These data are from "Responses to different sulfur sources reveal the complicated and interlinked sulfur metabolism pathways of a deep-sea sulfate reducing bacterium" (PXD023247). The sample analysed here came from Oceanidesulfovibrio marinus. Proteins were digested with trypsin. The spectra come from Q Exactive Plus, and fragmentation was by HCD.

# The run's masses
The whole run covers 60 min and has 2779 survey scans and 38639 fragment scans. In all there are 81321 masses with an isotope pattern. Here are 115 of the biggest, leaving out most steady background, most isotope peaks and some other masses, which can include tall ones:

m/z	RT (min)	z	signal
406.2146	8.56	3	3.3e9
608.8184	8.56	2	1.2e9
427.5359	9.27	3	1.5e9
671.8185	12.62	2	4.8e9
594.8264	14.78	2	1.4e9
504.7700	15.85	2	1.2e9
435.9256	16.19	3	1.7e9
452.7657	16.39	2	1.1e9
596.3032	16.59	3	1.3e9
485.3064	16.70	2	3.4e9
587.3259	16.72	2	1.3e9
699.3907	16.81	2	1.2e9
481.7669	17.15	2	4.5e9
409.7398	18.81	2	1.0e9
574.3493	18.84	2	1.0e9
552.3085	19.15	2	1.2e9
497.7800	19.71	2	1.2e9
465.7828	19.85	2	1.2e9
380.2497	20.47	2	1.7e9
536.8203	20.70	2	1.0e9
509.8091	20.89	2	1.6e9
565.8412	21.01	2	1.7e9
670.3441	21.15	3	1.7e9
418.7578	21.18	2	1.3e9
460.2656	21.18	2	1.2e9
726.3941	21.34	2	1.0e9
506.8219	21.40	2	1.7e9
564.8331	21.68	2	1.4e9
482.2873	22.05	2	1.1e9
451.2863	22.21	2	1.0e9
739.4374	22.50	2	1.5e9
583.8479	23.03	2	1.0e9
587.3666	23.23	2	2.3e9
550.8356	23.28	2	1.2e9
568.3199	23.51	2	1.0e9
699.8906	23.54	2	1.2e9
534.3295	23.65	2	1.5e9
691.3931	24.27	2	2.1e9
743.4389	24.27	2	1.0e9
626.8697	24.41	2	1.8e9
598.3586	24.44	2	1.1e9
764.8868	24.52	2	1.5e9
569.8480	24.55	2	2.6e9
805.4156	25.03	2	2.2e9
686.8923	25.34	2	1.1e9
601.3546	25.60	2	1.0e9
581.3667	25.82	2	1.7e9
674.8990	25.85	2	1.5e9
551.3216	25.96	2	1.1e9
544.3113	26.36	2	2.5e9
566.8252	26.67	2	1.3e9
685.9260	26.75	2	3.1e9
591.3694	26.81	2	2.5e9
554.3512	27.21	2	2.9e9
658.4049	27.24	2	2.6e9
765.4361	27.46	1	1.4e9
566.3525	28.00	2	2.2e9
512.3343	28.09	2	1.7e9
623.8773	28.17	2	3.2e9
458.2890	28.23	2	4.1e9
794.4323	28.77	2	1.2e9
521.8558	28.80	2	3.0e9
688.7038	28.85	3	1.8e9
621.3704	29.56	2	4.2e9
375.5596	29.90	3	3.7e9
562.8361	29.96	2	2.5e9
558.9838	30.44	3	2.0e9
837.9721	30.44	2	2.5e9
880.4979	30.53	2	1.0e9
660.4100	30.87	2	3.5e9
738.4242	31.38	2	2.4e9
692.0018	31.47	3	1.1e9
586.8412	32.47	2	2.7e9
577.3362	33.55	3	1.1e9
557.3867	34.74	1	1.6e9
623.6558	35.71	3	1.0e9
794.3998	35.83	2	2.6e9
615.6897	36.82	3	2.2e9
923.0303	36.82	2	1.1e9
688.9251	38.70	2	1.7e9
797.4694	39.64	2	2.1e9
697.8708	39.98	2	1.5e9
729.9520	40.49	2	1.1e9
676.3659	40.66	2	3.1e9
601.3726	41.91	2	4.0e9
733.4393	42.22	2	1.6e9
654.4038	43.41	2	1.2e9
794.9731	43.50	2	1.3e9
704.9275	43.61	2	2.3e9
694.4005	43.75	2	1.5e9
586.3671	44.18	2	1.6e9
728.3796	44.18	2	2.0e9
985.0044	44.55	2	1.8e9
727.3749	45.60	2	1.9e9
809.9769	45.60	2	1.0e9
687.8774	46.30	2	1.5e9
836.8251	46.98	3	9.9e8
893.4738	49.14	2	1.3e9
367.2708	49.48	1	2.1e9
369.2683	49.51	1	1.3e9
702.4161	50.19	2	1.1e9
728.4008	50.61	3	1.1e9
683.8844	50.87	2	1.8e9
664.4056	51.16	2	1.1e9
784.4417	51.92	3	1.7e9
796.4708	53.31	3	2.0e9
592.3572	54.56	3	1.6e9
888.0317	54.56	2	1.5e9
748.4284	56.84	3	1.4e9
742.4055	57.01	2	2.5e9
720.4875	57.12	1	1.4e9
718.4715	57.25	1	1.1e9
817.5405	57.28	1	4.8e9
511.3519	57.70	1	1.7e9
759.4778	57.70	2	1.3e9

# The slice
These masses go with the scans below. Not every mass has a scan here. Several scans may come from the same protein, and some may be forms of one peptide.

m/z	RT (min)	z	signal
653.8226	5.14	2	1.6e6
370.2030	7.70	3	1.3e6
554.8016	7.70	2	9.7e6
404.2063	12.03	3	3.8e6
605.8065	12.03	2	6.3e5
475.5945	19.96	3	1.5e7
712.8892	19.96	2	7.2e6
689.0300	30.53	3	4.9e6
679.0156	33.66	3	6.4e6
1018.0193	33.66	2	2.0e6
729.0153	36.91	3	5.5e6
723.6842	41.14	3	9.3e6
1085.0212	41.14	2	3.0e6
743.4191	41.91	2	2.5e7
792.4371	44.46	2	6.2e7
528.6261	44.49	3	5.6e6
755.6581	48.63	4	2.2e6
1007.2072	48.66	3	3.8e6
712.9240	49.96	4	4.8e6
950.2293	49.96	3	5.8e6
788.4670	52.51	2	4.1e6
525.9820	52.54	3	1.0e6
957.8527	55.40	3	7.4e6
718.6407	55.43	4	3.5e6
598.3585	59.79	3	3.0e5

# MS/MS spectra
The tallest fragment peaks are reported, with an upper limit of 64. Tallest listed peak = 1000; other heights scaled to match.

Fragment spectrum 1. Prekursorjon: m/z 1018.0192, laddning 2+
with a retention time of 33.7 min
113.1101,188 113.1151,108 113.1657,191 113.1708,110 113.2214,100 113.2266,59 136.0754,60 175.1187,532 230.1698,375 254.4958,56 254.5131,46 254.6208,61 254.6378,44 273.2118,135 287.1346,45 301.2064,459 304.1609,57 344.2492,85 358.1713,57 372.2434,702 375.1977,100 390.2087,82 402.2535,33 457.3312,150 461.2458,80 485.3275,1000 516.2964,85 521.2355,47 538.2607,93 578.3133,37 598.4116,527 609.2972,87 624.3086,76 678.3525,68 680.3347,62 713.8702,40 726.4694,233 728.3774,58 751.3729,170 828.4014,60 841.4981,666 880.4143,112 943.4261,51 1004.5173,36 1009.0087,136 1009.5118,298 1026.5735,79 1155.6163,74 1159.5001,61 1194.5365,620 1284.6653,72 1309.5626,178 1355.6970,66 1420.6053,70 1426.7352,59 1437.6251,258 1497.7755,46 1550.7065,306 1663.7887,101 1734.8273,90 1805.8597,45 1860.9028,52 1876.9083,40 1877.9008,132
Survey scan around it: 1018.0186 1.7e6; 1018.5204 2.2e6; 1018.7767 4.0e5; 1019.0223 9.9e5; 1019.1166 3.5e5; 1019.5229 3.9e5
Plausible peptides:
  (tmt)-AAIIQN(deam)GQEEAAAYAER | 99%
From: V/A-type H+-transporting ATPase subunit E (E8L03_09905, A0ABX6NF81)
Ion assignments:
  136.0754 imm Y
  175.1187 y1
  230.1698 cleaved tag
  273.2118 a1
  287.1346 y2-NH3
  301.2064 b1
  304.1609 y2
  344.2492 a2
  358.1713 y3-NH3
  372.2434 b2
  375.1977 y3
  457.3312 a3
  485.3275 b3
  521.2355 y4-NH3
  538.2607 y4
  598.4116 b4
  609.2972 y5
  680.3347 y6
  726.4694 b5
  751.3729 y7
  841.4981 b6
  880.4143 y8
  1009.0087 precursor-H2O++
  1009.5118 precursor-NH3++
  1026.5735 b8
  1155.6163 b9
  1194.5365 y11
  1284.6653 b10
  1309.5626 y12
  1355.6970 b11
  1420.6053 y13-NH3
  1426.7352 b12
  1437.6251 y13
  1497.7755 b13
  1550.7065 y14
  1663.7887 y15
  1734.8273 y16
  1860.9028 b16

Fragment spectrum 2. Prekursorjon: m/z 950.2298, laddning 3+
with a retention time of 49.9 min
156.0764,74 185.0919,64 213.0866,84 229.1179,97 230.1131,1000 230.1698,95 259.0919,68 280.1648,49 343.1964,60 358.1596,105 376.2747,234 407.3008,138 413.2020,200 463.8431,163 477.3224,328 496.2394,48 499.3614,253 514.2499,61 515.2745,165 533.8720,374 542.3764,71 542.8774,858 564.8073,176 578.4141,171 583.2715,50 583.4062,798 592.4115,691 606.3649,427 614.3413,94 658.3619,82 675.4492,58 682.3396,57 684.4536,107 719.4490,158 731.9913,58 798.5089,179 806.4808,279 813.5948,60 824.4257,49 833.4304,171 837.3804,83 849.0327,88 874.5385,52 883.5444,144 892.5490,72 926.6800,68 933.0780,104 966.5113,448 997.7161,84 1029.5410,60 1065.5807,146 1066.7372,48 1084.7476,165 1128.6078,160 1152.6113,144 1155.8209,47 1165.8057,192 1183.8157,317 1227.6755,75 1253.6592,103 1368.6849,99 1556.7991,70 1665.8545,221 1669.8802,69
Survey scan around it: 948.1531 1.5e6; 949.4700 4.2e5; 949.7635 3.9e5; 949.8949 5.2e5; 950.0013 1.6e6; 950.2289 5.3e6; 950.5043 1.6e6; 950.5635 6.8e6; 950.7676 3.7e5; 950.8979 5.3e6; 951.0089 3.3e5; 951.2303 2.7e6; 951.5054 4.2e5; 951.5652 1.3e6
Plausible peptides:
  (tmt)-K(tmt)LIIASVPSLDTSVC(cam)SIETK(tmt) | 80%
  (tmt)-K(tmt)LIIASVPSLDTSVC(cam)SLETK(tmt) | 20%
Leucine and isoleucine cannot be told apart here.
From: Thiol peroxidase (E8L03_05080, A0ABX6NCN0)
Ion assignments for the first candidate:
  185.0919 internal-PS
  229.1179 internal-LD
  230.1698 cleaved tag
  376.2747 y1
  407.3008 b3++
  413.2020 internal-PSLD
  463.8431 b4++
  477.3224 y2
  499.3614 b5++
  514.2499 internal-PSLDT
  533.8720 b6-H2O++
  542.8774 b6++
  583.4062 b7-H2O++
  592.4115 b7++
  606.3649 y3
  675.4492 b9-H2O++
  684.4536 b9++
  719.4490 y4
  731.9913 b10-H2O++
  798.5089 b11++
  806.4808 y5
  813.5948 b3
  824.4257 y13-H2O++
  833.4304 y13++
  849.0327 b12++
  883.5444 b13-H2O++
  892.5490 b13++
  926.6800 b4
  933.0780 b14-H2O++
  966.5113 y6
  997.7161 b5
  1065.5807 y7
  1066.7372 b6-H2O
  1084.7476 b6
  1152.6113 y8
  1155.8209 a7
  1165.8057 b7-H2O
  1183.8157 b7
  1253.6592 y9
  1368.6849 y10
  1665.8545 y13

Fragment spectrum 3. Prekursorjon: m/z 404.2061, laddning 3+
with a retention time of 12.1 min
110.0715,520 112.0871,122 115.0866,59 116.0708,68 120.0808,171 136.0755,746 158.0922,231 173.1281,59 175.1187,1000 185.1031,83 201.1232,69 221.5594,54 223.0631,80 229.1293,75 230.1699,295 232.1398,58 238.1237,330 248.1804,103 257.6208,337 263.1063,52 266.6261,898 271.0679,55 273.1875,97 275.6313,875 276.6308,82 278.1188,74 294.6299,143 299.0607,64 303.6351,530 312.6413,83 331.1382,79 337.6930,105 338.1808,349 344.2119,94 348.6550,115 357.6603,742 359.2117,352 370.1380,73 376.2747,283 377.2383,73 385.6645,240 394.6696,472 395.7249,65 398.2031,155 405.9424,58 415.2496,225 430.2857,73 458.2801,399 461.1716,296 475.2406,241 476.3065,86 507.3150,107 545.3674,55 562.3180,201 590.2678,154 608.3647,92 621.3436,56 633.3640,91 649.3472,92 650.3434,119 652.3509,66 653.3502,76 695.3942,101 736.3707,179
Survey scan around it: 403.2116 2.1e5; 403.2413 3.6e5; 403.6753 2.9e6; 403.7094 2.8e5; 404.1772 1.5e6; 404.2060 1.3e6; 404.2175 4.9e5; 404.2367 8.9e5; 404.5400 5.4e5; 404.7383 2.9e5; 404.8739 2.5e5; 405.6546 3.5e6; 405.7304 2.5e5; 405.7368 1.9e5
Plausible peptides:
  (tmt)-EVYDHYR | 99%
From: Uncharacterized protein (E8L03_10460, A0ABX6NI06)
Ion assignments:
  110.0715 imm H
  112.0871 imm R-NH3
  136.0755 imm Y
  158.0922 y1-NH3
  175.1187 y1
  230.1699 cleaved tag
  238.1237 y3++
  338.1808 y2
  359.2117 b1
  398.2031 precursor-H2O+++
  430.2857 a2
  458.2801 b2
  475.2406 y3
  590.2678 y4
  621.3436 b3
  736.3707 b4

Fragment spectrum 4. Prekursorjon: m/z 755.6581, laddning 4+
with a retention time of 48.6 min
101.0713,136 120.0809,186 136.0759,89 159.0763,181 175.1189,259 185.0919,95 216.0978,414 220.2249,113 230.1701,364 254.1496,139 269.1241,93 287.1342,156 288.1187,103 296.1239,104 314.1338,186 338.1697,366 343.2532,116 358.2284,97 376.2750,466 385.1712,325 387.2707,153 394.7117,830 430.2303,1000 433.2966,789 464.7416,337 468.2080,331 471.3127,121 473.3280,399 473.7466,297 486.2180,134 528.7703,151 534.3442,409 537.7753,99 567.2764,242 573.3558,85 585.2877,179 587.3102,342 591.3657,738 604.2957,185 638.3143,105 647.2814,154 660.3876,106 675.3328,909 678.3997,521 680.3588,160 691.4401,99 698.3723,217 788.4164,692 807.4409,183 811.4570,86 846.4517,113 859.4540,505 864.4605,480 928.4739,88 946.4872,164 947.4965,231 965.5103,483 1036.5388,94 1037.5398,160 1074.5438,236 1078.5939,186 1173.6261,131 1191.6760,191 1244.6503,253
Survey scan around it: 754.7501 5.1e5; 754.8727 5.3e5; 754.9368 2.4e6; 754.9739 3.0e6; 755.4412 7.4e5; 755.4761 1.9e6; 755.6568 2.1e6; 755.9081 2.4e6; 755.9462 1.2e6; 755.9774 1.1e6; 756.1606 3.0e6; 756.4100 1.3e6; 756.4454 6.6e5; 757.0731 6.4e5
Plausible peptides:
  (tmt)-DC(cam)VALASQVAPSEATVLITGESGTGK(tmt) | 99%
From: Two-component system response regulator (DQK91_03675, A0A6P1ZL05)
Ion assignments:
  101.0713 imm Q
  159.0763 internal-AS
  185.0919 internal-PS
  216.0978 internal-SQ
  230.1701 cleaved tag
  269.1241 internal-ASQ-H2O
  287.1342 internal-ASQ
  288.1187 internal-SEA
  296.1239 internal-PSE-H2O
  314.1338 internal-PSE
  376.2750 y1
  385.1712 internal-APSE
  433.2966 y2
  486.2180 internal-PSEAT
  534.3442 y3
  573.3558 y4-H2O
  585.2877 internal-PSEATV
  591.3657 y4
  604.2957 b3
  660.3876 y5-H2O
  675.3328 b4
  678.3997 y5
  788.4164 b5
  807.4409 y6
  846.4517 y7-H2O
  859.4540 b6
  864.4605 y7
  928.4739 b7-H2O
  946.4872 b7
  947.4965 y8-H2O
  965.5103 y8
  1074.5438 b8
  1078.5939 y9
  1191.6760 y10
  1244.6503 b10

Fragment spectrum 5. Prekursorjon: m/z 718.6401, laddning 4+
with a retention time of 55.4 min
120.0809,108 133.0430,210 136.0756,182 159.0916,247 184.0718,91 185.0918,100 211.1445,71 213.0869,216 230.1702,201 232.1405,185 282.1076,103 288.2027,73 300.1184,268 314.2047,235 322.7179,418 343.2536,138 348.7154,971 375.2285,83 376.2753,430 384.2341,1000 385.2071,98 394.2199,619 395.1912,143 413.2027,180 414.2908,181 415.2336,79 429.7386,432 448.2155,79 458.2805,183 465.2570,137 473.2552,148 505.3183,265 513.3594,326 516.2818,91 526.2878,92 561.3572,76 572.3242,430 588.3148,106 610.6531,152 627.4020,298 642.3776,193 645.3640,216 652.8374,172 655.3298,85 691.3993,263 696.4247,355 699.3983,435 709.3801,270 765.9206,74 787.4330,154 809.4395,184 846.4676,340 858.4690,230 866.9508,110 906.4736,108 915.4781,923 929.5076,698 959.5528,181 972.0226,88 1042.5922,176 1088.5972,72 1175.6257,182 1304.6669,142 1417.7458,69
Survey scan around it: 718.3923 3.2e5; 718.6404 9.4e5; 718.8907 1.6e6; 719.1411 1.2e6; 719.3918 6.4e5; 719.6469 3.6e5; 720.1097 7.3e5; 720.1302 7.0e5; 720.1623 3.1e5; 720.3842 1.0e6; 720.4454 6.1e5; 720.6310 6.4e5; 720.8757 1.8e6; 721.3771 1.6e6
Plausible peptides:
  (tmt)-IAVNC(cam)AALPDSLLESELFGHEK(tmt) | 99%
From: Two-component system response regulator (DQK91_03675, A0A6P1ZL05)
Ion assignments:
  120.0809 imm F
  133.0430 imm C(cam)
  185.0918 internal-PD-CO
  211.1445 internal-LP
  213.0869 internal-PD
  230.1702 cleaved tag
  282.1076 internal-PDS-H2O
  300.1184 internal-PDS
  314.2047 internal-SLL
  343.2536 b1
  376.2753 y1
  413.2027 internal-LPDS
  414.2908 b2
  473.2552 y10+++
  505.3183 y2
  513.3594 b3
  526.2878 internal-PDSLL
  588.3148 y8++
  610.6531 y14+++
  627.4020 b4
  642.3776 y3
  652.8374 y9++
  655.3298 internal-PDSLLE
  699.3983 y4
  709.3801 y10++
  765.9206 y11++
  787.4330 b5
  809.4395 y12++
  846.4676 y5
  858.4690 b6
  866.9508 y13++
  906.4736 y14-H2O++
  915.4781 y14++
  929.5076 b7
  959.5528 y6
  972.0226 y15++
  1042.5922 b8
  1088.5972 y7
  1175.6257 y8
  1304.6669 y9
  1417.7458 y10

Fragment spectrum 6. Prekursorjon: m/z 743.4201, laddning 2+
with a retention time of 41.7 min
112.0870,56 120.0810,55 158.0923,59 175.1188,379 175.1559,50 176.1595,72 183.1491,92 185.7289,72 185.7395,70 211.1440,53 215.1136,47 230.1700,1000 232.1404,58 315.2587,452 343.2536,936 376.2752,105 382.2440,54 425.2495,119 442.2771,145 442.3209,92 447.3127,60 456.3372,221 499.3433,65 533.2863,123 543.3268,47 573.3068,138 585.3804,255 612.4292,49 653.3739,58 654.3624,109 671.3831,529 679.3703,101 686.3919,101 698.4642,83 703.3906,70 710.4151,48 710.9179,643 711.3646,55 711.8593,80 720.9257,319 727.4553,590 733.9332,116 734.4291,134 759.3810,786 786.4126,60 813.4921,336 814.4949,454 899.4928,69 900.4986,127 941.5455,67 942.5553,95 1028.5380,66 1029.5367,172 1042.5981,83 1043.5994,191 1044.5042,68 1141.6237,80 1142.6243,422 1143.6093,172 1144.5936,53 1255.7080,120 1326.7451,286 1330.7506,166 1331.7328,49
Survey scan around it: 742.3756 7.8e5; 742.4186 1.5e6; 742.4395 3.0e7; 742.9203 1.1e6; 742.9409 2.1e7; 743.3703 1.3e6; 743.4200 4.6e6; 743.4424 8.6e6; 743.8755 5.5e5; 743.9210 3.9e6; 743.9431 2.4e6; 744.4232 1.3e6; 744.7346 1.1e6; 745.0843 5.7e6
Plausible peptides:
  (tmt)-IVGIDPEAGVMR | 99%
From: Glycine betaine ABC transporter substrate-binding protein (E8L03_18635, A0ABX6NLA8)
Ion assignments:
  112.0870 imm R-NH3
  158.0923 y1-NH3
  175.1188 y1
  230.1700 cleaved tag
  315.2587 a1
  343.2536 b1
  442.3209 b2
  499.3433 b3
  533.2863 y5
  612.4292 b4
  727.4553 b5
  759.3810 y7
  1044.5042 y10
Likely also present: (tmt)-IIEIDQTPIGR/2 at m/z 742.44, with y2 232.1404, y4 442.2771, b2 456.3372, y5 543.3268, b3 585.3804, y6 671.3831, b4 698.4642, y7 786.4126, b5 813.4921, y8 899.4928, b6 941.5455, y9 1028.5380, b7 1042.5981, y10 1141.6237

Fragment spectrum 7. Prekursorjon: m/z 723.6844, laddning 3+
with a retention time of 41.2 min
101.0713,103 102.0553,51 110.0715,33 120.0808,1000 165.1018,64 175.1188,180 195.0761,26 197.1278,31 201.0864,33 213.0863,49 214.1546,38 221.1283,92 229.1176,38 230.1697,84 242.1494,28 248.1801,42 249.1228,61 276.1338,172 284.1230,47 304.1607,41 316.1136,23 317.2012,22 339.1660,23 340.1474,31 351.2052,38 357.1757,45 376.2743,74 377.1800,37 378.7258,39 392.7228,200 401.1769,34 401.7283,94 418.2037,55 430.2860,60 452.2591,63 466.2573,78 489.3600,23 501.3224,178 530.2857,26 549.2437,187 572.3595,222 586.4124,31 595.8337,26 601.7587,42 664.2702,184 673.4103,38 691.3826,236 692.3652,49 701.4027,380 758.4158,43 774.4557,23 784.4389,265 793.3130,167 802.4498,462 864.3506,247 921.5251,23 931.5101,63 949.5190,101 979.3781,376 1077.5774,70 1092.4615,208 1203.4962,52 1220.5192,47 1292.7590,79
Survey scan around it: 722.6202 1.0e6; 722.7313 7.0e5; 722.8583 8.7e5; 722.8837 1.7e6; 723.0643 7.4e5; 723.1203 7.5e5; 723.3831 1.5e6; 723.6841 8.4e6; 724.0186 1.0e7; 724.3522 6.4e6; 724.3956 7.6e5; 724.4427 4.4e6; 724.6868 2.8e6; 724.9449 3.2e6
Plausible peptides:
  (tmt)-SLAAETFQLDAEDMNER | 99%
From: HAD family phosphatase (DQK91_13320, A0A6P1ZF41)
Ion assignments:
  101.0713 imm Q
  102.0553 imm E
  120.0808 imm F
  175.1188 y1
  201.0864 internal-AE
  214.1546 internal-QL-CO
  221.1283 internal-TF-CO
  229.1176 internal-LD
  230.1697 cleaved tag
  242.1494 internal-QL
  249.1228 internal-TF
  276.1338 internal-FQ
  304.1607 y2
  316.1136 internal-DAE
  317.2012 b1
  357.1757 internal-QLD
  377.1800 internal-TFQ
  401.1769 y3-NH3
  418.2037 y3
  430.2860 b2
  501.3224 b3
  549.2437 y4
  572.3595 b4
  601.7587 y10-H2O++
  664.2702 y5
  673.4103 a5
  701.4027 b5
  774.4557 a6
  784.4389 b6-H2O
  793.3130 y6
  802.4498 b6
  864.3506 y7
  921.5251 a7
  931.5101 b7-H2O
  949.5190 b7
  979.3781 y8
  1077.5774 b8
  1092.4615 y9
  1203.4962 y10-NH3
  1220.5192 y10

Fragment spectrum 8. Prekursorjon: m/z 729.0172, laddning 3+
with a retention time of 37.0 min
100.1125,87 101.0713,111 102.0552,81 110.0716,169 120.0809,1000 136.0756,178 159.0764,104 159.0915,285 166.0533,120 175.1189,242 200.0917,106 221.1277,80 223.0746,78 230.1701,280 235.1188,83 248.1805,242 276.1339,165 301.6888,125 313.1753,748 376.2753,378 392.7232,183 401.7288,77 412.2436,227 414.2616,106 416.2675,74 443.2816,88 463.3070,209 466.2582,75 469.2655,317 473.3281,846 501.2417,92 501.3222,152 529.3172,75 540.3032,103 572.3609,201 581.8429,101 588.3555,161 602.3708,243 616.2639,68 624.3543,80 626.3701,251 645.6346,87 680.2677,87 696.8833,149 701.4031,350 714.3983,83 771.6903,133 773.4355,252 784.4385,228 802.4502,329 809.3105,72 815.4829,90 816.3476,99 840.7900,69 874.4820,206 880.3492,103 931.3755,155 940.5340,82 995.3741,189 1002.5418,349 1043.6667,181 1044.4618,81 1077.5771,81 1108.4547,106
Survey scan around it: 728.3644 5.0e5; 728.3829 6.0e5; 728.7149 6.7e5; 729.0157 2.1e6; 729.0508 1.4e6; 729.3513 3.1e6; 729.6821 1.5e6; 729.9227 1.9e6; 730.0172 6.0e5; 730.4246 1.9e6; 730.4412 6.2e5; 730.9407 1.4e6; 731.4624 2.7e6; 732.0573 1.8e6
Relative to scan 7, this peptide measures about 16.00 Da heavier. The peaks in common include scan 7's b3, b4, b5, b6, b8 and y1. Moved by the same mass: scan 7's y5 to 680.2677, y6 to 809.3105, y7 to 880.3492, y8 to 995.3741, y9 to 1108.4547.
Plausible peptides:
  (tmt)-SLAAETFQLDAEDM(ox)NER | 99%
From: HAD family phosphatase (DQK91_13320, A0A6P1ZF41)
Ion assignments:
  101.0713 imm Q
  102.0552 imm E
  120.0809 imm F
  175.1189 y1
  230.1701 cleaved tag
  473.3281 a3
  501.2417 y4-CH4SO
  501.3222 b3
  572.3609 b4
  616.2639 y5-CH4SO
  680.2677 y5
  701.4031 b5
  784.4385 b6-H2O
  802.4502 b6
  809.3105 y6
  816.3476 y7-CH4SO
  880.3492 y7
  931.3755 y8-CH4SO
  995.3741 y8
  1044.4618 y9-CH4SO
  1077.5771 b8
  1108.4547 y9

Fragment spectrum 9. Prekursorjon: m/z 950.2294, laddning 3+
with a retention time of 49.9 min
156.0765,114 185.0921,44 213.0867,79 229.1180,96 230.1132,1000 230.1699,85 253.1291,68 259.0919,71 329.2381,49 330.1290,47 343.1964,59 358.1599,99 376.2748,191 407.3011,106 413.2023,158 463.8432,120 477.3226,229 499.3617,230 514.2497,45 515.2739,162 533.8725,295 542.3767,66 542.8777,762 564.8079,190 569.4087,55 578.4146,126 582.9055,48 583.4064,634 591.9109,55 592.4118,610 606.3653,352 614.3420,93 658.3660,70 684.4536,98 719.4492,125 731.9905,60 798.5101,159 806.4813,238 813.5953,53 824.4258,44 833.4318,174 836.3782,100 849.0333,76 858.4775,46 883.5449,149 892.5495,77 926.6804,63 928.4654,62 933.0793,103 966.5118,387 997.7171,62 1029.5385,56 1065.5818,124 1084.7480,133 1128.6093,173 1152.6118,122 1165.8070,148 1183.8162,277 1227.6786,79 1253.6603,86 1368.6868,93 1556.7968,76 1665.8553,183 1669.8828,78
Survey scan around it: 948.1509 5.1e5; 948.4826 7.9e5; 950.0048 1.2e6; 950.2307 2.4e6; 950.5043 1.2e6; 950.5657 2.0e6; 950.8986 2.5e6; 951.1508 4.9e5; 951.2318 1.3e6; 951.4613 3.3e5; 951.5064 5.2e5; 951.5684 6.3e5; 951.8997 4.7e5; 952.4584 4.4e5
Plausible peptides:
  (tmt)-K(tmt)LIIASVPSLDTSVC(cam)SIETK(tmt) | 80%
  (tmt)-K(tmt)LIIASVPSLDTSVC(cam)SLETK(tmt) | 20%
Leucine and isoleucine cannot be told apart here.
From: Thiol peroxidase (E8L03_05080, A0ABX6NCN0)
Ion assignments for the first candidate:
  185.0921 internal-PS
  229.1180 internal-LD
  230.1699 cleaved tag
  376.2748 y1
  407.3011 b3++
  413.2023 internal-PSLD
  463.8432 b4++
  477.3226 y2
  499.3617 b5++
  514.2497 internal-PSLDT
  533.8725 b6-H2O++
  542.8777 b6++
  583.4064 b7-H2O++
  592.4118 b7++
  606.3653 y3
  684.4536 b9++
  719.4492 y4
  731.9905 b10-H2O++
  798.5101 b11++
  806.4813 y5
  813.5953 b3
  824.4258 y13-H2O++
  833.4318 y13++
  849.0333 b12++
  883.5449 b13-H2O++
  892.5495 b13++
  926.6804 b4
  933.0793 b14-H2O++
  966.5118 y6
  997.7171 b5
  1065.5818 y7
  1084.7480 b6
  1152.6118 y8
  1165.8070 b7-H2O
  1183.8162 b7
  1253.6603 y9
  1368.6868 y10
  1665.8553 y13

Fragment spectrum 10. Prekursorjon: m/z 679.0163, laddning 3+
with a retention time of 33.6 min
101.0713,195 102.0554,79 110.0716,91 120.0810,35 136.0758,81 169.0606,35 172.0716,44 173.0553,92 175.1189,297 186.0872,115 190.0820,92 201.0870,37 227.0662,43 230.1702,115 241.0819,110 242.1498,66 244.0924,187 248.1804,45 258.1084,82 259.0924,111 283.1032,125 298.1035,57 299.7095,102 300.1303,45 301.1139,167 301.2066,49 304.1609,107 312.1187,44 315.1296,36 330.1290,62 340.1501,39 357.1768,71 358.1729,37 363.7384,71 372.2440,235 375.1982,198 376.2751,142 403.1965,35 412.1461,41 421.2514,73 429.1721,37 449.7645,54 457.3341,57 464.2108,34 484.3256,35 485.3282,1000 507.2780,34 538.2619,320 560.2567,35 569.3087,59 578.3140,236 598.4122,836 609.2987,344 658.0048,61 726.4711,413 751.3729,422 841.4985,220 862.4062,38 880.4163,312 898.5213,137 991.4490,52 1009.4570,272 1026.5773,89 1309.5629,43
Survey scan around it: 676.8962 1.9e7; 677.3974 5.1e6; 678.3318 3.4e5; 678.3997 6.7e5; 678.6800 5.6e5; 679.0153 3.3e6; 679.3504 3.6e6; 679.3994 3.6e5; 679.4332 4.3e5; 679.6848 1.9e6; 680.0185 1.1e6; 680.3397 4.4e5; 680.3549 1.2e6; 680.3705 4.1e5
Same neutral mass as scan 1, in a different charge state and at about the same time. Shared peaks include scan 1's y1, y2, y3, y4, y5, y7, y8 and y12.
Plausible peptides:
  (tmt)-AAIIQN(deam)GQEEAAAYAER | 99%
From: V/A-type H+-transporting ATPase subunit E (E8L03_09905, A0ABX6NF81)
Ion assignments:
  101.0713 imm Q
  102.0554 imm E
  136.0758 imm Y
  173.0553 internal-N(deam)G
  175.1189 y1
  186.0872 internal-GQ
  201.0870 internal-EA
  230.1702 cleaved tag
  241.0819 internal-EE-H2O
  242.1498 internal-IQ
  244.0924 internal-QN(deam)
  258.1084 internal-QE
  259.0924 internal-EE
  301.1139 internal-QN(deam)G
  301.2066 b1
  304.1609 y2
  312.1187 internal-EEA-H2O
  315.1296 internal-GQE
  330.1290 internal-EEA
  357.1768 internal-IQN(deam)
  358.1729 y3-NH3
  372.2440 b2
  375.1982 y3
  429.1721 internal-QN(deam)GQ
  457.3341 a3
  485.3282 b3
  538.2619 y4
  560.2567 y10-H2O++
  598.4122 b4
  609.2987 y5
  726.4711 b5
  751.3729 y7
  841.4985 b6
  862.4062 y8-H2O
  880.4163 y8
  898.5213 b7
  991.4490 y9-H2O
  1009.4570 y9
  1026.5773 b8
  1309.5629 y12

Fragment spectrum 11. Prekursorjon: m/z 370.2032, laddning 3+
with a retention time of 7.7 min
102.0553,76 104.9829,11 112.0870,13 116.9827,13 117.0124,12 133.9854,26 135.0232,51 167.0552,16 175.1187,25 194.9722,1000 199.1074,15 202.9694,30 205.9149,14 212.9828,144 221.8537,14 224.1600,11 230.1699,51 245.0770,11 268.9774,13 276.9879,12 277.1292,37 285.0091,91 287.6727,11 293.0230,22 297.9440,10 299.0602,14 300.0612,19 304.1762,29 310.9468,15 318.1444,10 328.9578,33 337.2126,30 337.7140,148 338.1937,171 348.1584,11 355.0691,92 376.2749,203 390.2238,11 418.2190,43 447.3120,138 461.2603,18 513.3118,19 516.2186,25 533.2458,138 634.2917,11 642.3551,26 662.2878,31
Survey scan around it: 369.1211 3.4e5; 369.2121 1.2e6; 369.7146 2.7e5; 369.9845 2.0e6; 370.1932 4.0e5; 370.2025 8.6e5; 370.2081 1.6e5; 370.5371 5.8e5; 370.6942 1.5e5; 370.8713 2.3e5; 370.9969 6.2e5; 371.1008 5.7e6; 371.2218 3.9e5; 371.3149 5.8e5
Plausible peptides:
  RFNDEAK(tmt) | 98%
From: Thiol peroxidase (E8L03_05080, A0ABX6NCN0)
Ion assignments:
  102.0553 imm E
  112.0870 imm R-NH3
  224.1600 y2++
  230.1699 cleaved tag
  304.1762 b2
  376.2749 y1
  390.2238 a3
  418.2190 b3
  447.3120 y2
  516.2186 b4-NH3
  533.2458 b4
  634.2917 a5
  662.2878 b5

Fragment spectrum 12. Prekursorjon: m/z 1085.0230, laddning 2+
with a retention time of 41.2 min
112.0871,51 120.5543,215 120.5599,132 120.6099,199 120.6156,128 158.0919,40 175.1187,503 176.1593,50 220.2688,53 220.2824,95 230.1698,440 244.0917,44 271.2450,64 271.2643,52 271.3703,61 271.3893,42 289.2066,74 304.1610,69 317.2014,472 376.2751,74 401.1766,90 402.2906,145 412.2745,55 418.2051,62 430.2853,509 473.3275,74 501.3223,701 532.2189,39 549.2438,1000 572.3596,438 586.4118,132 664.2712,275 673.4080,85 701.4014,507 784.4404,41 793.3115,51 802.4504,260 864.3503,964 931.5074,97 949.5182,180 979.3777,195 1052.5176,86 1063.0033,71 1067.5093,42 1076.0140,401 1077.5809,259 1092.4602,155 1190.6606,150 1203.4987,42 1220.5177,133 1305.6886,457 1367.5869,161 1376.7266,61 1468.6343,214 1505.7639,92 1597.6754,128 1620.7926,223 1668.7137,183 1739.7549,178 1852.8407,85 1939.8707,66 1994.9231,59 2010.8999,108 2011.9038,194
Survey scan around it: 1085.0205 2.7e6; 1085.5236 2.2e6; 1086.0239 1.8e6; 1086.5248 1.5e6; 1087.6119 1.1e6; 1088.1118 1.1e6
The same neutral mass as scan 7, at another charge and at about the same time. Shared peaks include that scan's y3, y4, y5, y6, y7, y8, y9 and y10.
Plausible peptides:
  (tmt)-SLAAETFQLDAEDMNER | 99%
From: HAD family phosphatase (DQK91_13320, A0A6P1ZF41)
Ion assignments:
  112.0871 imm R-NH3
  158.0919 y1-NH3
  175.1187 y1
  230.1698 cleaved tag
  244.0917 internal-NE
  289.2066 a1
  304.1610 y2
  317.2014 b1
  401.1766 y3-NH3
  402.2906 a2
  412.2745 b2-H2O
  418.2051 y3
  430.2853 b2
  473.3275 a3
  501.3223 b3
  532.2189 y4-NH3
  549.2438 y4
  572.3596 b4
  664.2712 y5
  673.4080 a5
  701.4014 b5
  784.4404 b6-H2O
  793.3115 y6
  802.4504 b6
  864.3503 y7
  931.5074 b7-H2O
  949.5182 b7
  979.3777 y8
  1076.0140 precursor-H2O++
  1077.5809 b8
  1092.4602 y9
  1190.6606 b9
  1203.4987 y10-NH3
  1220.5177 y10
  1305.6886 b10
  1367.5869 y11
  1376.7266 b11
  1468.6343 y12
  1505.7639 b12
  1597.6754 y13
  1620.7926 b13
  1668.7137 y14
  1739.7549 y15
  1852.8407 y16
  1994.9231 b16

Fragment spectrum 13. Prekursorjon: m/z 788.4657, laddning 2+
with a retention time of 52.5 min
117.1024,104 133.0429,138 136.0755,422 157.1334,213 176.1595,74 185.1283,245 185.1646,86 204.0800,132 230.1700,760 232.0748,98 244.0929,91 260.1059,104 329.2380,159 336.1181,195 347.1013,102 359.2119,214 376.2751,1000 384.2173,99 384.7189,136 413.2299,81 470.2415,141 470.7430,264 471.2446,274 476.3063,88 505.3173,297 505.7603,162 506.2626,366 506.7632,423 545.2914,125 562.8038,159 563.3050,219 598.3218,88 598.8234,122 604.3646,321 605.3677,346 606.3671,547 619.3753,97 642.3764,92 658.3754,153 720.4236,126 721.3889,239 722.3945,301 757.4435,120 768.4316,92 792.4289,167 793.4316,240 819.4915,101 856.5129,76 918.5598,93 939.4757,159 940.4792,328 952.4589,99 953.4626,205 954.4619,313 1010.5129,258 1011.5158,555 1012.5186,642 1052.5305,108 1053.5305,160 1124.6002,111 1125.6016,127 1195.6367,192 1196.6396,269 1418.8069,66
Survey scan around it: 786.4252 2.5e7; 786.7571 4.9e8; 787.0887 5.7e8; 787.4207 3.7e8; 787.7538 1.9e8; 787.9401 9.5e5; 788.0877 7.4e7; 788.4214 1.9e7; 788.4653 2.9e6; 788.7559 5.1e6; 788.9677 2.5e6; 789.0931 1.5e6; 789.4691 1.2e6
Plausible peptides:
  (tmt)-EWIVVTGWK(tmt) | 90%
From: Glycine betaine ABC transporter substrate-binding protein (E8L03_18635, A0ABX6NLA8)
Ion assignments:
  230.1700 cleaved tag
  359.2119 b1
  376.2751 y1
  545.2914 b2
  619.3753 y3
  658.3754 b3
  720.4236 y4
  757.4435 b4
  819.4915 y5
  856.5129 b5
  918.5598 y6

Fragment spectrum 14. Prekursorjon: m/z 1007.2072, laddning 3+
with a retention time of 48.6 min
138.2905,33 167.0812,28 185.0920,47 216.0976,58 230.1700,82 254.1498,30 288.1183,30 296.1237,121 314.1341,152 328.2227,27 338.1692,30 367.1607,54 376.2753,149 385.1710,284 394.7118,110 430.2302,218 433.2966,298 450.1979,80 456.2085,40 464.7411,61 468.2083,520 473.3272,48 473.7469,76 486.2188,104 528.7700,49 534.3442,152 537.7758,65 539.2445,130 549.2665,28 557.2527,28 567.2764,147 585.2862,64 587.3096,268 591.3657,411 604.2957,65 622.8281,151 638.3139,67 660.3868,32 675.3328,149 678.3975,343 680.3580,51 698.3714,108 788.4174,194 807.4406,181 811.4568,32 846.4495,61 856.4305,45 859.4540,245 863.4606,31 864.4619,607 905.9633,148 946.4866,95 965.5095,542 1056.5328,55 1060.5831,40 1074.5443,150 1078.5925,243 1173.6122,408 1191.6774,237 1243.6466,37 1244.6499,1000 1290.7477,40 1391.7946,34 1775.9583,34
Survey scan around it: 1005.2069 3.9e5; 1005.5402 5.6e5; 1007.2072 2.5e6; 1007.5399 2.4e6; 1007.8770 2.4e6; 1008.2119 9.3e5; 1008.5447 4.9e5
Same neutral mass as scan 4, in a different charge state and at about the same time. Recurring here: that scan's y3, y4, y5, y6, y7, y8, y9 and y10.
Plausible peptides:
  (tmt)-DC(cam)VALASQVAPSEATVLITGESGTGK(tmt) | 99%
From: Two-component system response regulator (DQK91_03675, A0A6P1ZL05)
Ion assignments:
  167.0812 internal-PS-H2O
  185.0920 internal-PS
  216.0976 internal-SQ
  230.1700 cleaved tag
  288.1183 internal-SEA
  296.1237 internal-PSE-H2O
  314.1341 internal-PSE
  328.2227 internal-LIT
  376.2753 y1
  385.1710 internal-APSE
  433.2966 y2
  486.2188 internal-PSEAT
  534.3442 y3
  585.2862 internal-PSEATV
  591.3657 y4
  604.2957 b3
  660.3868 y5-H2O
  675.3328 b4
  678.3975 y5
  788.4174 b5
  807.4406 y6
  846.4495 y7-H2O
  859.4540 b6
  864.4619 y7
  946.4866 b7
  965.5095 y8
  1056.5328 b8-H2O
  1060.5831 y9-H2O
  1074.5443 b8
  1078.5925 y9
  1173.6122 b9
  1191.6774 y10
  1244.6499 b10
  1290.7477 y11
  1391.7946 y12
  1775.9583 y16

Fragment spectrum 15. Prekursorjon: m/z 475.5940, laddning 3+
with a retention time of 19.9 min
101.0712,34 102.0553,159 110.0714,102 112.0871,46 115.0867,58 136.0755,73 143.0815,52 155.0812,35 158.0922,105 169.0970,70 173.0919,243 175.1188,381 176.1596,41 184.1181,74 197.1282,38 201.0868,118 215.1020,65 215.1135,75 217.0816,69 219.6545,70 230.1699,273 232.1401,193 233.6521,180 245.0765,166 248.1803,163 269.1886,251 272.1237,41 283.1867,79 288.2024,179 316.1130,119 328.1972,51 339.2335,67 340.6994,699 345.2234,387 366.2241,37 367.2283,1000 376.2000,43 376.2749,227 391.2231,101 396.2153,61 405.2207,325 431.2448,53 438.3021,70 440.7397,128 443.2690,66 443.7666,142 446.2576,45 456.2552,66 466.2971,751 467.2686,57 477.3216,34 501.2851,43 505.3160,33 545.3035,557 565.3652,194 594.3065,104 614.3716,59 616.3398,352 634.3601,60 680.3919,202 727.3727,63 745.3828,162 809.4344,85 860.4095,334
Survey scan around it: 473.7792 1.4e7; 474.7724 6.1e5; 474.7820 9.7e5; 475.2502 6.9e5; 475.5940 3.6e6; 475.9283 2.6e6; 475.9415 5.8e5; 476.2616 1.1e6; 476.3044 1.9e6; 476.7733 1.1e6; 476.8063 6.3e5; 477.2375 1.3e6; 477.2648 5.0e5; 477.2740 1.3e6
Plausible peptides:
  (tmt)-HVVDEAAELGR | 99%
From: YhaN AAA domain-containing protein (E8L03_10990, A0ABX6NFP3)
Ion assignments:
  102.0553 imm E
  110.0714 imm H
  112.0871 imm R-NH3
  115.0867 internal-AA-CO
  143.0815 internal-AA
  158.0922 y1-NH3
  173.0919 internal-EA-CO
  175.1188 y1
  184.1181 b1++
  201.0868 internal-EA
  215.1020 internal-VD
  215.1135 y2-NH3
  217.0816 internal-DE-CO
  230.1699 cleaved tag
  232.1401 y2
  233.6521 b2++
  245.0765 internal-DE
  272.1237 internal-EAA
  283.1867 b3++
  316.1130 internal-DEA
  328.1972 y3-NH3
  339.2335 a1
  340.6994 b4++
  345.2234 y3
  367.2283 b1
  396.2153 b5-H2O++
  405.2207 b5++
  438.3021 a2
  440.7397 b6++
  456.2552 y4-H2O
  466.2971 b2
  545.3035 y5
  565.3652 b3
  616.3398 y6
  680.3919 b4
  727.3727 y7-H2O
  745.3828 y7
  809.4344 b5
  860.4095 y8

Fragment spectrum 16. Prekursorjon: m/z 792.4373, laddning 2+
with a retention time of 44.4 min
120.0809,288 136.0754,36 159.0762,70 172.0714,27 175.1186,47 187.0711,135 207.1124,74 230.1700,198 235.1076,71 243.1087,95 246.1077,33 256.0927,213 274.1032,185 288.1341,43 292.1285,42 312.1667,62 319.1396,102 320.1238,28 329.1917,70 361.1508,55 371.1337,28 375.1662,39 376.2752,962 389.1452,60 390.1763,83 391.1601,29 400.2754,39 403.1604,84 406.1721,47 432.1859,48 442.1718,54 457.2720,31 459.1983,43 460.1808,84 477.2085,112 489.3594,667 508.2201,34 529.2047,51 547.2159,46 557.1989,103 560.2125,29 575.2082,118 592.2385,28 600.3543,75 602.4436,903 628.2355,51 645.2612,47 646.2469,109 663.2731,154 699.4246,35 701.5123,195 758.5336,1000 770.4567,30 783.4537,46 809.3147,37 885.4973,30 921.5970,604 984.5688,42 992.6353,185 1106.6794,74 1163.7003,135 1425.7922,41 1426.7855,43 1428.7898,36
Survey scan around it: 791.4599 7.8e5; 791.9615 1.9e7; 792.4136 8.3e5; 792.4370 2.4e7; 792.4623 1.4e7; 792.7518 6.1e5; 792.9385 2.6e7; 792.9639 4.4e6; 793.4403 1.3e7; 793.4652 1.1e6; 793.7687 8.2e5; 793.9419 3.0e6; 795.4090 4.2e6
Plausible peptides:
  DASFGNAYGVLIK(tmt) | 99%
From: Thiol peroxidase (E8L03_05080, A0ABX6NCN0)
Ion assignments:
  120.0809 imm F
  136.0754 imm Y
  159.0762 a2
  172.0714 internal-GN
  187.0711 b2
  207.1124 internal-SF-CO
  230.1700 cleaved tag
  235.1076 internal-SF
  243.1087 internal-GNA
  246.1077 a3
  256.0927 b3-H2O
  274.1032 b3
  292.1285 internal-SFG
  319.1396 internal-FGN
  376.2752 y1
  390.1763 internal-FGNA
  403.1604 b4-H2O
  406.1721 internal-SFGN
  460.1808 b5-H2O
  489.3594 y2
  575.2082 b6-NH3
  592.2385 b6
  602.4436 y3
  645.2612 b7-H2O
  646.2469 b7-NH3
  663.2731 b7
  701.5123 y4
  758.5336 y5
  809.3147 b8-NH3
  921.5970 y6
  992.6353 y7
  1106.6794 y8
  1163.7003 y9

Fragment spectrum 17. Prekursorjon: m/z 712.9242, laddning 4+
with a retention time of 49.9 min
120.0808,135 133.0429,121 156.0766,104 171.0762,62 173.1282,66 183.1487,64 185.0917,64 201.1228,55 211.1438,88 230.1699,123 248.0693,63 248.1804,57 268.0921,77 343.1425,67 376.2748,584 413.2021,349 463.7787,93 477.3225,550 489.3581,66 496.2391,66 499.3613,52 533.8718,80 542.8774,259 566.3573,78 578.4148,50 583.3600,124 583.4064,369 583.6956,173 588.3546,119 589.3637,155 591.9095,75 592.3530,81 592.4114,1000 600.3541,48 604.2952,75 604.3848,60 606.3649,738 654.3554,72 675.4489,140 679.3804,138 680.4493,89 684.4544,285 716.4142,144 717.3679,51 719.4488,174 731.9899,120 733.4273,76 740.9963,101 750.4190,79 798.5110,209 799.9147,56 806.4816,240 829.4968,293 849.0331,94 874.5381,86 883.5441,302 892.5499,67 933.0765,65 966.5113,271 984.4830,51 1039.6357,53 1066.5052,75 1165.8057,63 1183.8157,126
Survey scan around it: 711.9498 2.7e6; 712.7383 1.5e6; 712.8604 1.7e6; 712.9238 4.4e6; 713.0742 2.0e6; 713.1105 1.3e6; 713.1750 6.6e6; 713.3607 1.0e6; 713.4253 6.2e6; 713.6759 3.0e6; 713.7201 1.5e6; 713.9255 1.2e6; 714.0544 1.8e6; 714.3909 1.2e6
Plausible peptides:
  (tmt)-K(tmt)LIIASVPSLDTSVC(cam)SIETK(tmt) | 80%
  (tmt)-K(tmt)LIIASVPSLDTSVC(cam)SLETK(tmt) | 20%
Leucine and isoleucine cannot be told apart here.
From: Thiol peroxidase (E8L03_05080, A0ABX6NCN0)
Ion assignments for the first candidate:
  133.0429 imm C(cam)
  173.1282 internal-SL-CO
  185.0917 internal-PS
  201.1228 internal-SL
  230.1699 cleaved tag
  248.0693 internal-C(cam)S
  376.2748 y1
  413.2021 internal-PSLD
  477.3225 y2
  499.3613 b5++
  533.8718 b6-H2O++
  542.8774 b6++
  583.4064 b7-H2O++
  588.3546 y3-H2O
  592.4114 b7++
  606.3649 y3
  675.4489 b9-H2O++
  684.4544 b9++
  719.4488 y4
  731.9899 b10-H2O++
  740.9963 b10++
  798.5110 b11++
  806.4816 y5
  849.0331 b12++
  883.5441 b13-H2O++
  892.5499 b13++
  933.0765 b14-H2O++
  966.5113 y6
  1165.8057 b7-H2O
  1183.8157 b7
Likely also present: (tmt)-IASSAGIPLLSM(ox)ASSEK(tmt)/3 at m/z 712.74, with y3 592.3530, y4 679.3804, b6 716.4142, y5 750.4190, b7 829.4968, y7 984.4830, b9 1039.6357

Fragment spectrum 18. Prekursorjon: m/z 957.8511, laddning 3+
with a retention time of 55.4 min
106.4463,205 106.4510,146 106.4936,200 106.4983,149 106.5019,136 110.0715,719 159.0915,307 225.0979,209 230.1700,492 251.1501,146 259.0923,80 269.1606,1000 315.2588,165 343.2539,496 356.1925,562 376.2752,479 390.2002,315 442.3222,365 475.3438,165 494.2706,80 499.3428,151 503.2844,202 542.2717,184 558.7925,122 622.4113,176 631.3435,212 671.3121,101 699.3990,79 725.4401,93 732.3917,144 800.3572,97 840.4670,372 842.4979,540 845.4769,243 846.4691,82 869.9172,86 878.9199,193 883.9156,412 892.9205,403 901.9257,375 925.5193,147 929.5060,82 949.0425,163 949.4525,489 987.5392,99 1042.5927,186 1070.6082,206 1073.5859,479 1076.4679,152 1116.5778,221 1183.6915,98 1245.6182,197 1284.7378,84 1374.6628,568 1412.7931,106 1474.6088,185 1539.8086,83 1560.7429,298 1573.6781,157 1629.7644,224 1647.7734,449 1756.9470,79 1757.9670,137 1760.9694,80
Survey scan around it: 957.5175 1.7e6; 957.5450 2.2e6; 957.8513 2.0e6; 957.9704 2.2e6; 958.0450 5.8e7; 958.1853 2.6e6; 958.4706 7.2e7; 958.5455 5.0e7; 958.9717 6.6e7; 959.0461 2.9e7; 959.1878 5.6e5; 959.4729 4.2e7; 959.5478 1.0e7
The same neutral mass as scan 5, in a different charge state and at about the same time. Recurring here: that scan's b1, b7, b8, y1, y4 and y5.
Plausible peptides:
  (tmt)-IAVNC(cam)AALPDSLLESELFGHEK(tmt) | 65%
From: Two-component system response regulator (DQK91_03675, A0A6P1ZL05), if the peptide is right
Ion assignments:
  110.0715 imm H
  230.1700 cleaved tag
  315.2588 a1
  343.2539 b1
  376.2752 y1
  699.3990 y4
  840.4670 b6-H2O
  846.4691 y5
  929.5060 b7
  1042.5927 b8

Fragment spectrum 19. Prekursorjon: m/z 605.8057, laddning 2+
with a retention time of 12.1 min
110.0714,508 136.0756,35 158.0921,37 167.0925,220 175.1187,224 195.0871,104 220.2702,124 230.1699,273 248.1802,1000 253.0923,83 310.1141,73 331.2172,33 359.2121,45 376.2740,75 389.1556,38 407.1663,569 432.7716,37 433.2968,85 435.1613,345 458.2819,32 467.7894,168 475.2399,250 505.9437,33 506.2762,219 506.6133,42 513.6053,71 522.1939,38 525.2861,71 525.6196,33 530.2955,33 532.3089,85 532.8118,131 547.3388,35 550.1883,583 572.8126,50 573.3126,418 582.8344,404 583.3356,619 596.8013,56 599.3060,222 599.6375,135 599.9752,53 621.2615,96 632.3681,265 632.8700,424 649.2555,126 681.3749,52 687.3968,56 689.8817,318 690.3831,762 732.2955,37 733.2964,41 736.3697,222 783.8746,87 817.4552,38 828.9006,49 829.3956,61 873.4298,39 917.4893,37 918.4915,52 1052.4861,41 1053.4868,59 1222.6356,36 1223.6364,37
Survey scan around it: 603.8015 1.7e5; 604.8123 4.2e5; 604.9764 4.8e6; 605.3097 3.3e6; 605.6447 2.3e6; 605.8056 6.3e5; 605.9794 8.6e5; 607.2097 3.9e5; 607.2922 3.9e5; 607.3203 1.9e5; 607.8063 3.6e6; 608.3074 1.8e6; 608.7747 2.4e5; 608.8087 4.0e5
Same neutral mass as scan 3, in a different charge state and at about the same time. The peaks in common include scan 3's b1, b2, b4, y1 and y3.
Plausible peptides:
  (tmt)-EVYDHYR | 90%
From: Uncharacterized protein (E8L03_10460, A0ABX6NI06)
Ion assignments:
  110.0714 imm H
  136.0756 imm Y
  158.0921 y1-NH3
  175.1187 y1
  230.1699 cleaved tag
  331.2172 a1
  359.2121 b1
  458.2819 b2
  475.2399 y3
  596.8013 precursor-H2O++
  736.3697 b4
  873.4298 b5

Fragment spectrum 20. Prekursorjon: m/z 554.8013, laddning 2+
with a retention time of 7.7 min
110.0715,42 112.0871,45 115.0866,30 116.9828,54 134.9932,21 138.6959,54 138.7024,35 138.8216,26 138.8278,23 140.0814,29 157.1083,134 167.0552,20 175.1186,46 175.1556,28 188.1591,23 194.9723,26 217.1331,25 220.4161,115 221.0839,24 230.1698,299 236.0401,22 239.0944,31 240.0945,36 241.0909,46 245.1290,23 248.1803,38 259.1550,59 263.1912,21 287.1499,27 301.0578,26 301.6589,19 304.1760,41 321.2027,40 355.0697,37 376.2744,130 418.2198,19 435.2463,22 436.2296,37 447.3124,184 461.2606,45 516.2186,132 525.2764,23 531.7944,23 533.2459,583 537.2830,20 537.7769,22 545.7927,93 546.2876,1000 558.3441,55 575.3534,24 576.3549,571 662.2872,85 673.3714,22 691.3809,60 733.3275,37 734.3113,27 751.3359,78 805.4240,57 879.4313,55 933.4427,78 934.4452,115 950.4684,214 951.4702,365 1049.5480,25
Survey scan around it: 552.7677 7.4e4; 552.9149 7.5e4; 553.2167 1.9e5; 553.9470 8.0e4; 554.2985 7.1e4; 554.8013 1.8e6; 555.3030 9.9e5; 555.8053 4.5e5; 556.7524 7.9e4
The same neutral mass as scan 11, at another charge and at about the same time. Recurring here: scan 11's b2, b3, b4, b5, y1 and y2.
Plausible peptides:
  RFNDEAK(tmt) | 98%
From: Thiol peroxidase (E8L03_05080, A0ABX6NCN0)
Ion assignments:
  112.0871 imm R-NH3
  230.1698 cleaved tag
  287.1499 b2-NH3
  304.1760 b2
  376.2744 y1
  418.2198 b3
  447.3124 y2
  516.2186 b4-NH3
  533.2459 b4
  545.7927 precursor-H2O++
  546.2876 precursor-NH3++
  558.3441 y3-H2O
  576.3549 y3
  662.2872 b5
  673.3714 y4-H2O
  691.3809 y4
  733.3275 b6
  805.4240 y5

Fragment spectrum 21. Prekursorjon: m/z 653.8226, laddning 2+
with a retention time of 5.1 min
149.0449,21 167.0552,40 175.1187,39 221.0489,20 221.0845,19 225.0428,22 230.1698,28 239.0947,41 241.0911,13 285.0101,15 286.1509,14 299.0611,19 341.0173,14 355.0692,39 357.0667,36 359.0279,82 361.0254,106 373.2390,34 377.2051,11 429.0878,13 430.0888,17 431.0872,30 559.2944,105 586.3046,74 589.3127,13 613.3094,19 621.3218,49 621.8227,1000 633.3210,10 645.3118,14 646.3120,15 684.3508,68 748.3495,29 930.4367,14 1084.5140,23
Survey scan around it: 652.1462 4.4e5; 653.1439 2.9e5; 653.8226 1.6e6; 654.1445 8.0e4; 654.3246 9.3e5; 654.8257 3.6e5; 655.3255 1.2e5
Plausible peptides:
  (tmt)-M(ox)NAADQQQR | 65%
From: Methyltransferase domain-containing protein (E8L03_00625, A0ABX6ND65), if the peptide is right
Ion assignments:
  175.1187 y1
  230.1698 cleaved tag
  286.1509 y2-NH3
  377.2051 b1
  559.2944 y4
  621.8227 precursor-CH4SO++
  633.3210 b4
  645.3118 precursor-NH3++
  684.3508 b5-CH4SO
  748.3495 b5
  930.4367 y8

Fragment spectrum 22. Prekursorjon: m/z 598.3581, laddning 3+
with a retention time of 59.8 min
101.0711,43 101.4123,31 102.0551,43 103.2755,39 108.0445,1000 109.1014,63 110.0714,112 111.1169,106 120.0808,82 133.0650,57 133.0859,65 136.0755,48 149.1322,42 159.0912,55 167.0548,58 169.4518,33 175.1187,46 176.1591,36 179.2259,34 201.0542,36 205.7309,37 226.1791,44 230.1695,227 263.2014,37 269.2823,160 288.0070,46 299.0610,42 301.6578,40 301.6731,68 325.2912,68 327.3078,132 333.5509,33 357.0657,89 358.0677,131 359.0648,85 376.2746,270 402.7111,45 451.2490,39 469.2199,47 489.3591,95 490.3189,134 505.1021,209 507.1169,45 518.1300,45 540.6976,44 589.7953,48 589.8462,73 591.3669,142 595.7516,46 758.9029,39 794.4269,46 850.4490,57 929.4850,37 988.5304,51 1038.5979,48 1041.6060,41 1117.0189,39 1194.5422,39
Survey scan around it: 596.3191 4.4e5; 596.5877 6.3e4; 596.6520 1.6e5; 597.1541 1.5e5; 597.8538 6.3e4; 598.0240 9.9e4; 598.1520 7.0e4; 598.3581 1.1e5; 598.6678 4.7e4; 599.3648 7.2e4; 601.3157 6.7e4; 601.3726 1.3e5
Plausible peptides: unassigned

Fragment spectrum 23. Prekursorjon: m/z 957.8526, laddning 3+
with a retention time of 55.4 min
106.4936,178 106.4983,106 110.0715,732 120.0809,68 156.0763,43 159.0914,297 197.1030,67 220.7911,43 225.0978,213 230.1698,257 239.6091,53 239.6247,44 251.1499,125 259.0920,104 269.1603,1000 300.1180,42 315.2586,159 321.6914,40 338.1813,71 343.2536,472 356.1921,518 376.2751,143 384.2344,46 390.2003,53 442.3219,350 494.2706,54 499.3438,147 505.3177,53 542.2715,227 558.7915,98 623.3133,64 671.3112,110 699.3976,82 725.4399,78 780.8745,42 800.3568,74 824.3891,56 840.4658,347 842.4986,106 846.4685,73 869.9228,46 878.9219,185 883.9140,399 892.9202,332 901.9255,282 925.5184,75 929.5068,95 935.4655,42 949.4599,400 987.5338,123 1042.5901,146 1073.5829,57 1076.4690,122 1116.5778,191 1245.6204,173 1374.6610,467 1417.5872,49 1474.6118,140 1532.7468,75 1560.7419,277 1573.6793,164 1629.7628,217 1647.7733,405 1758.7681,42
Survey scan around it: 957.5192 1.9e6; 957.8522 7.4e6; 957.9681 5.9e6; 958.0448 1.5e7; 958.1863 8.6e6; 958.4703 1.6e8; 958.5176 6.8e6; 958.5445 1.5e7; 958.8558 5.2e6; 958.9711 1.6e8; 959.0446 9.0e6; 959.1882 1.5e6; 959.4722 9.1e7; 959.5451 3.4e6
The same neutral mass as scan 5, in a different charge state and at about the same time. The peaks in common include scan 5's b1, b7, b8, y1, y2, y4 and y5.
Plausible peptides:
  (tmt)-IAVNC(cam)AALPDSLLESELFGHEK(tmt) | 80%
From: Two-component system response regulator (DQK91_03675, A0A6P1ZL05), if the peptide is right
Ion assignments:
  110.0715 imm H
  120.0809 imm F
  230.1698 cleaved tag
  300.1180 internal-PDS
  315.2586 a1
  321.6914 y3++
  343.2536 b1
  376.2751 y1
  390.2003 internal-ELF
  505.3177 y2
  699.3976 y4
  840.4658 b6-H2O
  846.4685 y5
  929.5068 b7
  1042.5901 b8

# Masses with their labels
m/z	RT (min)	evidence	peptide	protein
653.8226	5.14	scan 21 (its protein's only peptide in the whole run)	(tmt)-M(ox)NAADQQQR (uncertain)	Methyltransferase domain-containing protein (A0ABX6ND65), if the peptide is right (rests on one peptide)
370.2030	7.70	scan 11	RFNDEAK(tmt)	Thiol peroxidase (A0ABX6NCN0)
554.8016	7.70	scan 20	RFNDEAK(tmt)	Thiol peroxidase (A0ABX6NCN0)
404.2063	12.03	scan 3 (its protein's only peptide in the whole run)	(tmt)-EVYDHYR	Uncharacterized protein (A0ABX6NI06) (rests on one peptide)
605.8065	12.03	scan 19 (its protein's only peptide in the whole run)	(tmt)-EVYDHYR	Uncharacterized protein (A0ABX6NI06) (rests on one peptide)
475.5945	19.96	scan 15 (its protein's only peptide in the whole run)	(tmt)-HVVDEAAELGR	YhaN AAA domain-containing protein (A0ABX6NFP3) (rests on one peptide)
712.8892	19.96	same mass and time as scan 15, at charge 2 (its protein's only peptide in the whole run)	(tmt)-HVVDEAAELGR	YhaN AAA domain-containing protein (A0ABX6NFP3) (rests on one peptide)
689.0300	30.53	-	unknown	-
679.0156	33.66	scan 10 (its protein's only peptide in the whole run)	(tmt)-AAIIQN(deam)GQEEAAAYAER	V/A-type H+-transporting ATPase subunit E (A0ABX6NF81) (rests on one peptide)
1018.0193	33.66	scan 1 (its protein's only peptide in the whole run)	(tmt)-AAIIQN(deam)GQEEAAAYAER	V/A-type H+-transporting ATPase subunit E (A0ABX6NF81) (rests on one peptide)
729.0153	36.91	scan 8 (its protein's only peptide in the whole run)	(tmt)-SLAAETFQLDAEDM(ox)NER	HAD family phosphatase (A0A6P1ZF41) (rests on one peptide)
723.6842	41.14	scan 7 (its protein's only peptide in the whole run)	(tmt)-SLAAETFQLDAEDMNER	HAD family phosphatase (A0A6P1ZF41) (rests on one peptide)
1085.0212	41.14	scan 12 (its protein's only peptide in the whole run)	(tmt)-SLAAETFQLDAEDMNER	HAD family phosphatase (A0A6P1ZF41) (rests on one peptide)
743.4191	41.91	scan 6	(tmt)-IVGIDPEAGVMR	Glycine betaine ABC transporter substrate-binding protein (A0ABX6NLA8)
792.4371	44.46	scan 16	DASFGNAYGVLIK(tmt)	Thiol peroxidase (A0ABX6NCN0)
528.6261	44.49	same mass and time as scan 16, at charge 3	DASFGNAYGVLIK(tmt)	Thiol peroxidase (A0ABX6NCN0)
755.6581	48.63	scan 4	(tmt)-DC(cam)VALASQVAPSEATVLITGESGTGK(tmt)	Two-component system response regulator (A0A6P1ZL05)
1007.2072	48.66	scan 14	(tmt)-DC(cam)VALASQVAPSEATVLITGESGTGK(tmt)	Two-component system response regulator (A0A6P1ZL05)
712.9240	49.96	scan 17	(tmt)-K(tmt)LIIASVPSLDTSVC(cam)SIETK(tmt) (I or L uncertain)	Thiol peroxidase (A0ABX6NCN0)
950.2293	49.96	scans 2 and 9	(tmt)-K(tmt)LIIASVPSLDTSVC(cam)SIETK(tmt) (I or L uncertain)	Thiol peroxidase (A0ABX6NCN0)
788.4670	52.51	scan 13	(tmt)-EWIVVTGWK(tmt)	Glycine betaine ABC transporter substrate-binding protein (A0ABX6NLA8)
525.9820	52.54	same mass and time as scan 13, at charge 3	(tmt)-EWIVVTGWK(tmt)	Glycine betaine ABC transporter substrate-binding protein (A0ABX6NLA8)
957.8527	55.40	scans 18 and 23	(tmt)-IAVNC(cam)AALPDSLLESELFGHEK(tmt) (uncertain)	Two-component system response regulator (A0A6P1ZL05), if the peptide is right
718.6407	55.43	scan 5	(tmt)-IAVNC(cam)AALPDSLLESELFGHEK(tmt)	Two-component system response regulator (A0A6P1ZL05)
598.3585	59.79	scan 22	unknown	-

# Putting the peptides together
- Scans 2, 9, 11, 16, 17 and 20: 3 peptides of Thiol peroxidase (E8L03_05080, A0ABX6NCN0). These scans cover residues 50-76 and 115-127 of its 171 residues.
- Scans 4, 5 and 14: 2 peptides of Two-component system response regulator (DQK91_03675, A0A6P1ZL05). These scans cover residues 151-176 and 195-216 of its 449 residues. Scans 18 and 23 may belong here too.
- Scans 6 and 13: 2 peptides of Glycine betaine ABC transporter substrate-binding protein (E8L03_18635, A0ABX6NLA8). These scans cover residues 165-176 and 212-220 of its 310 residues.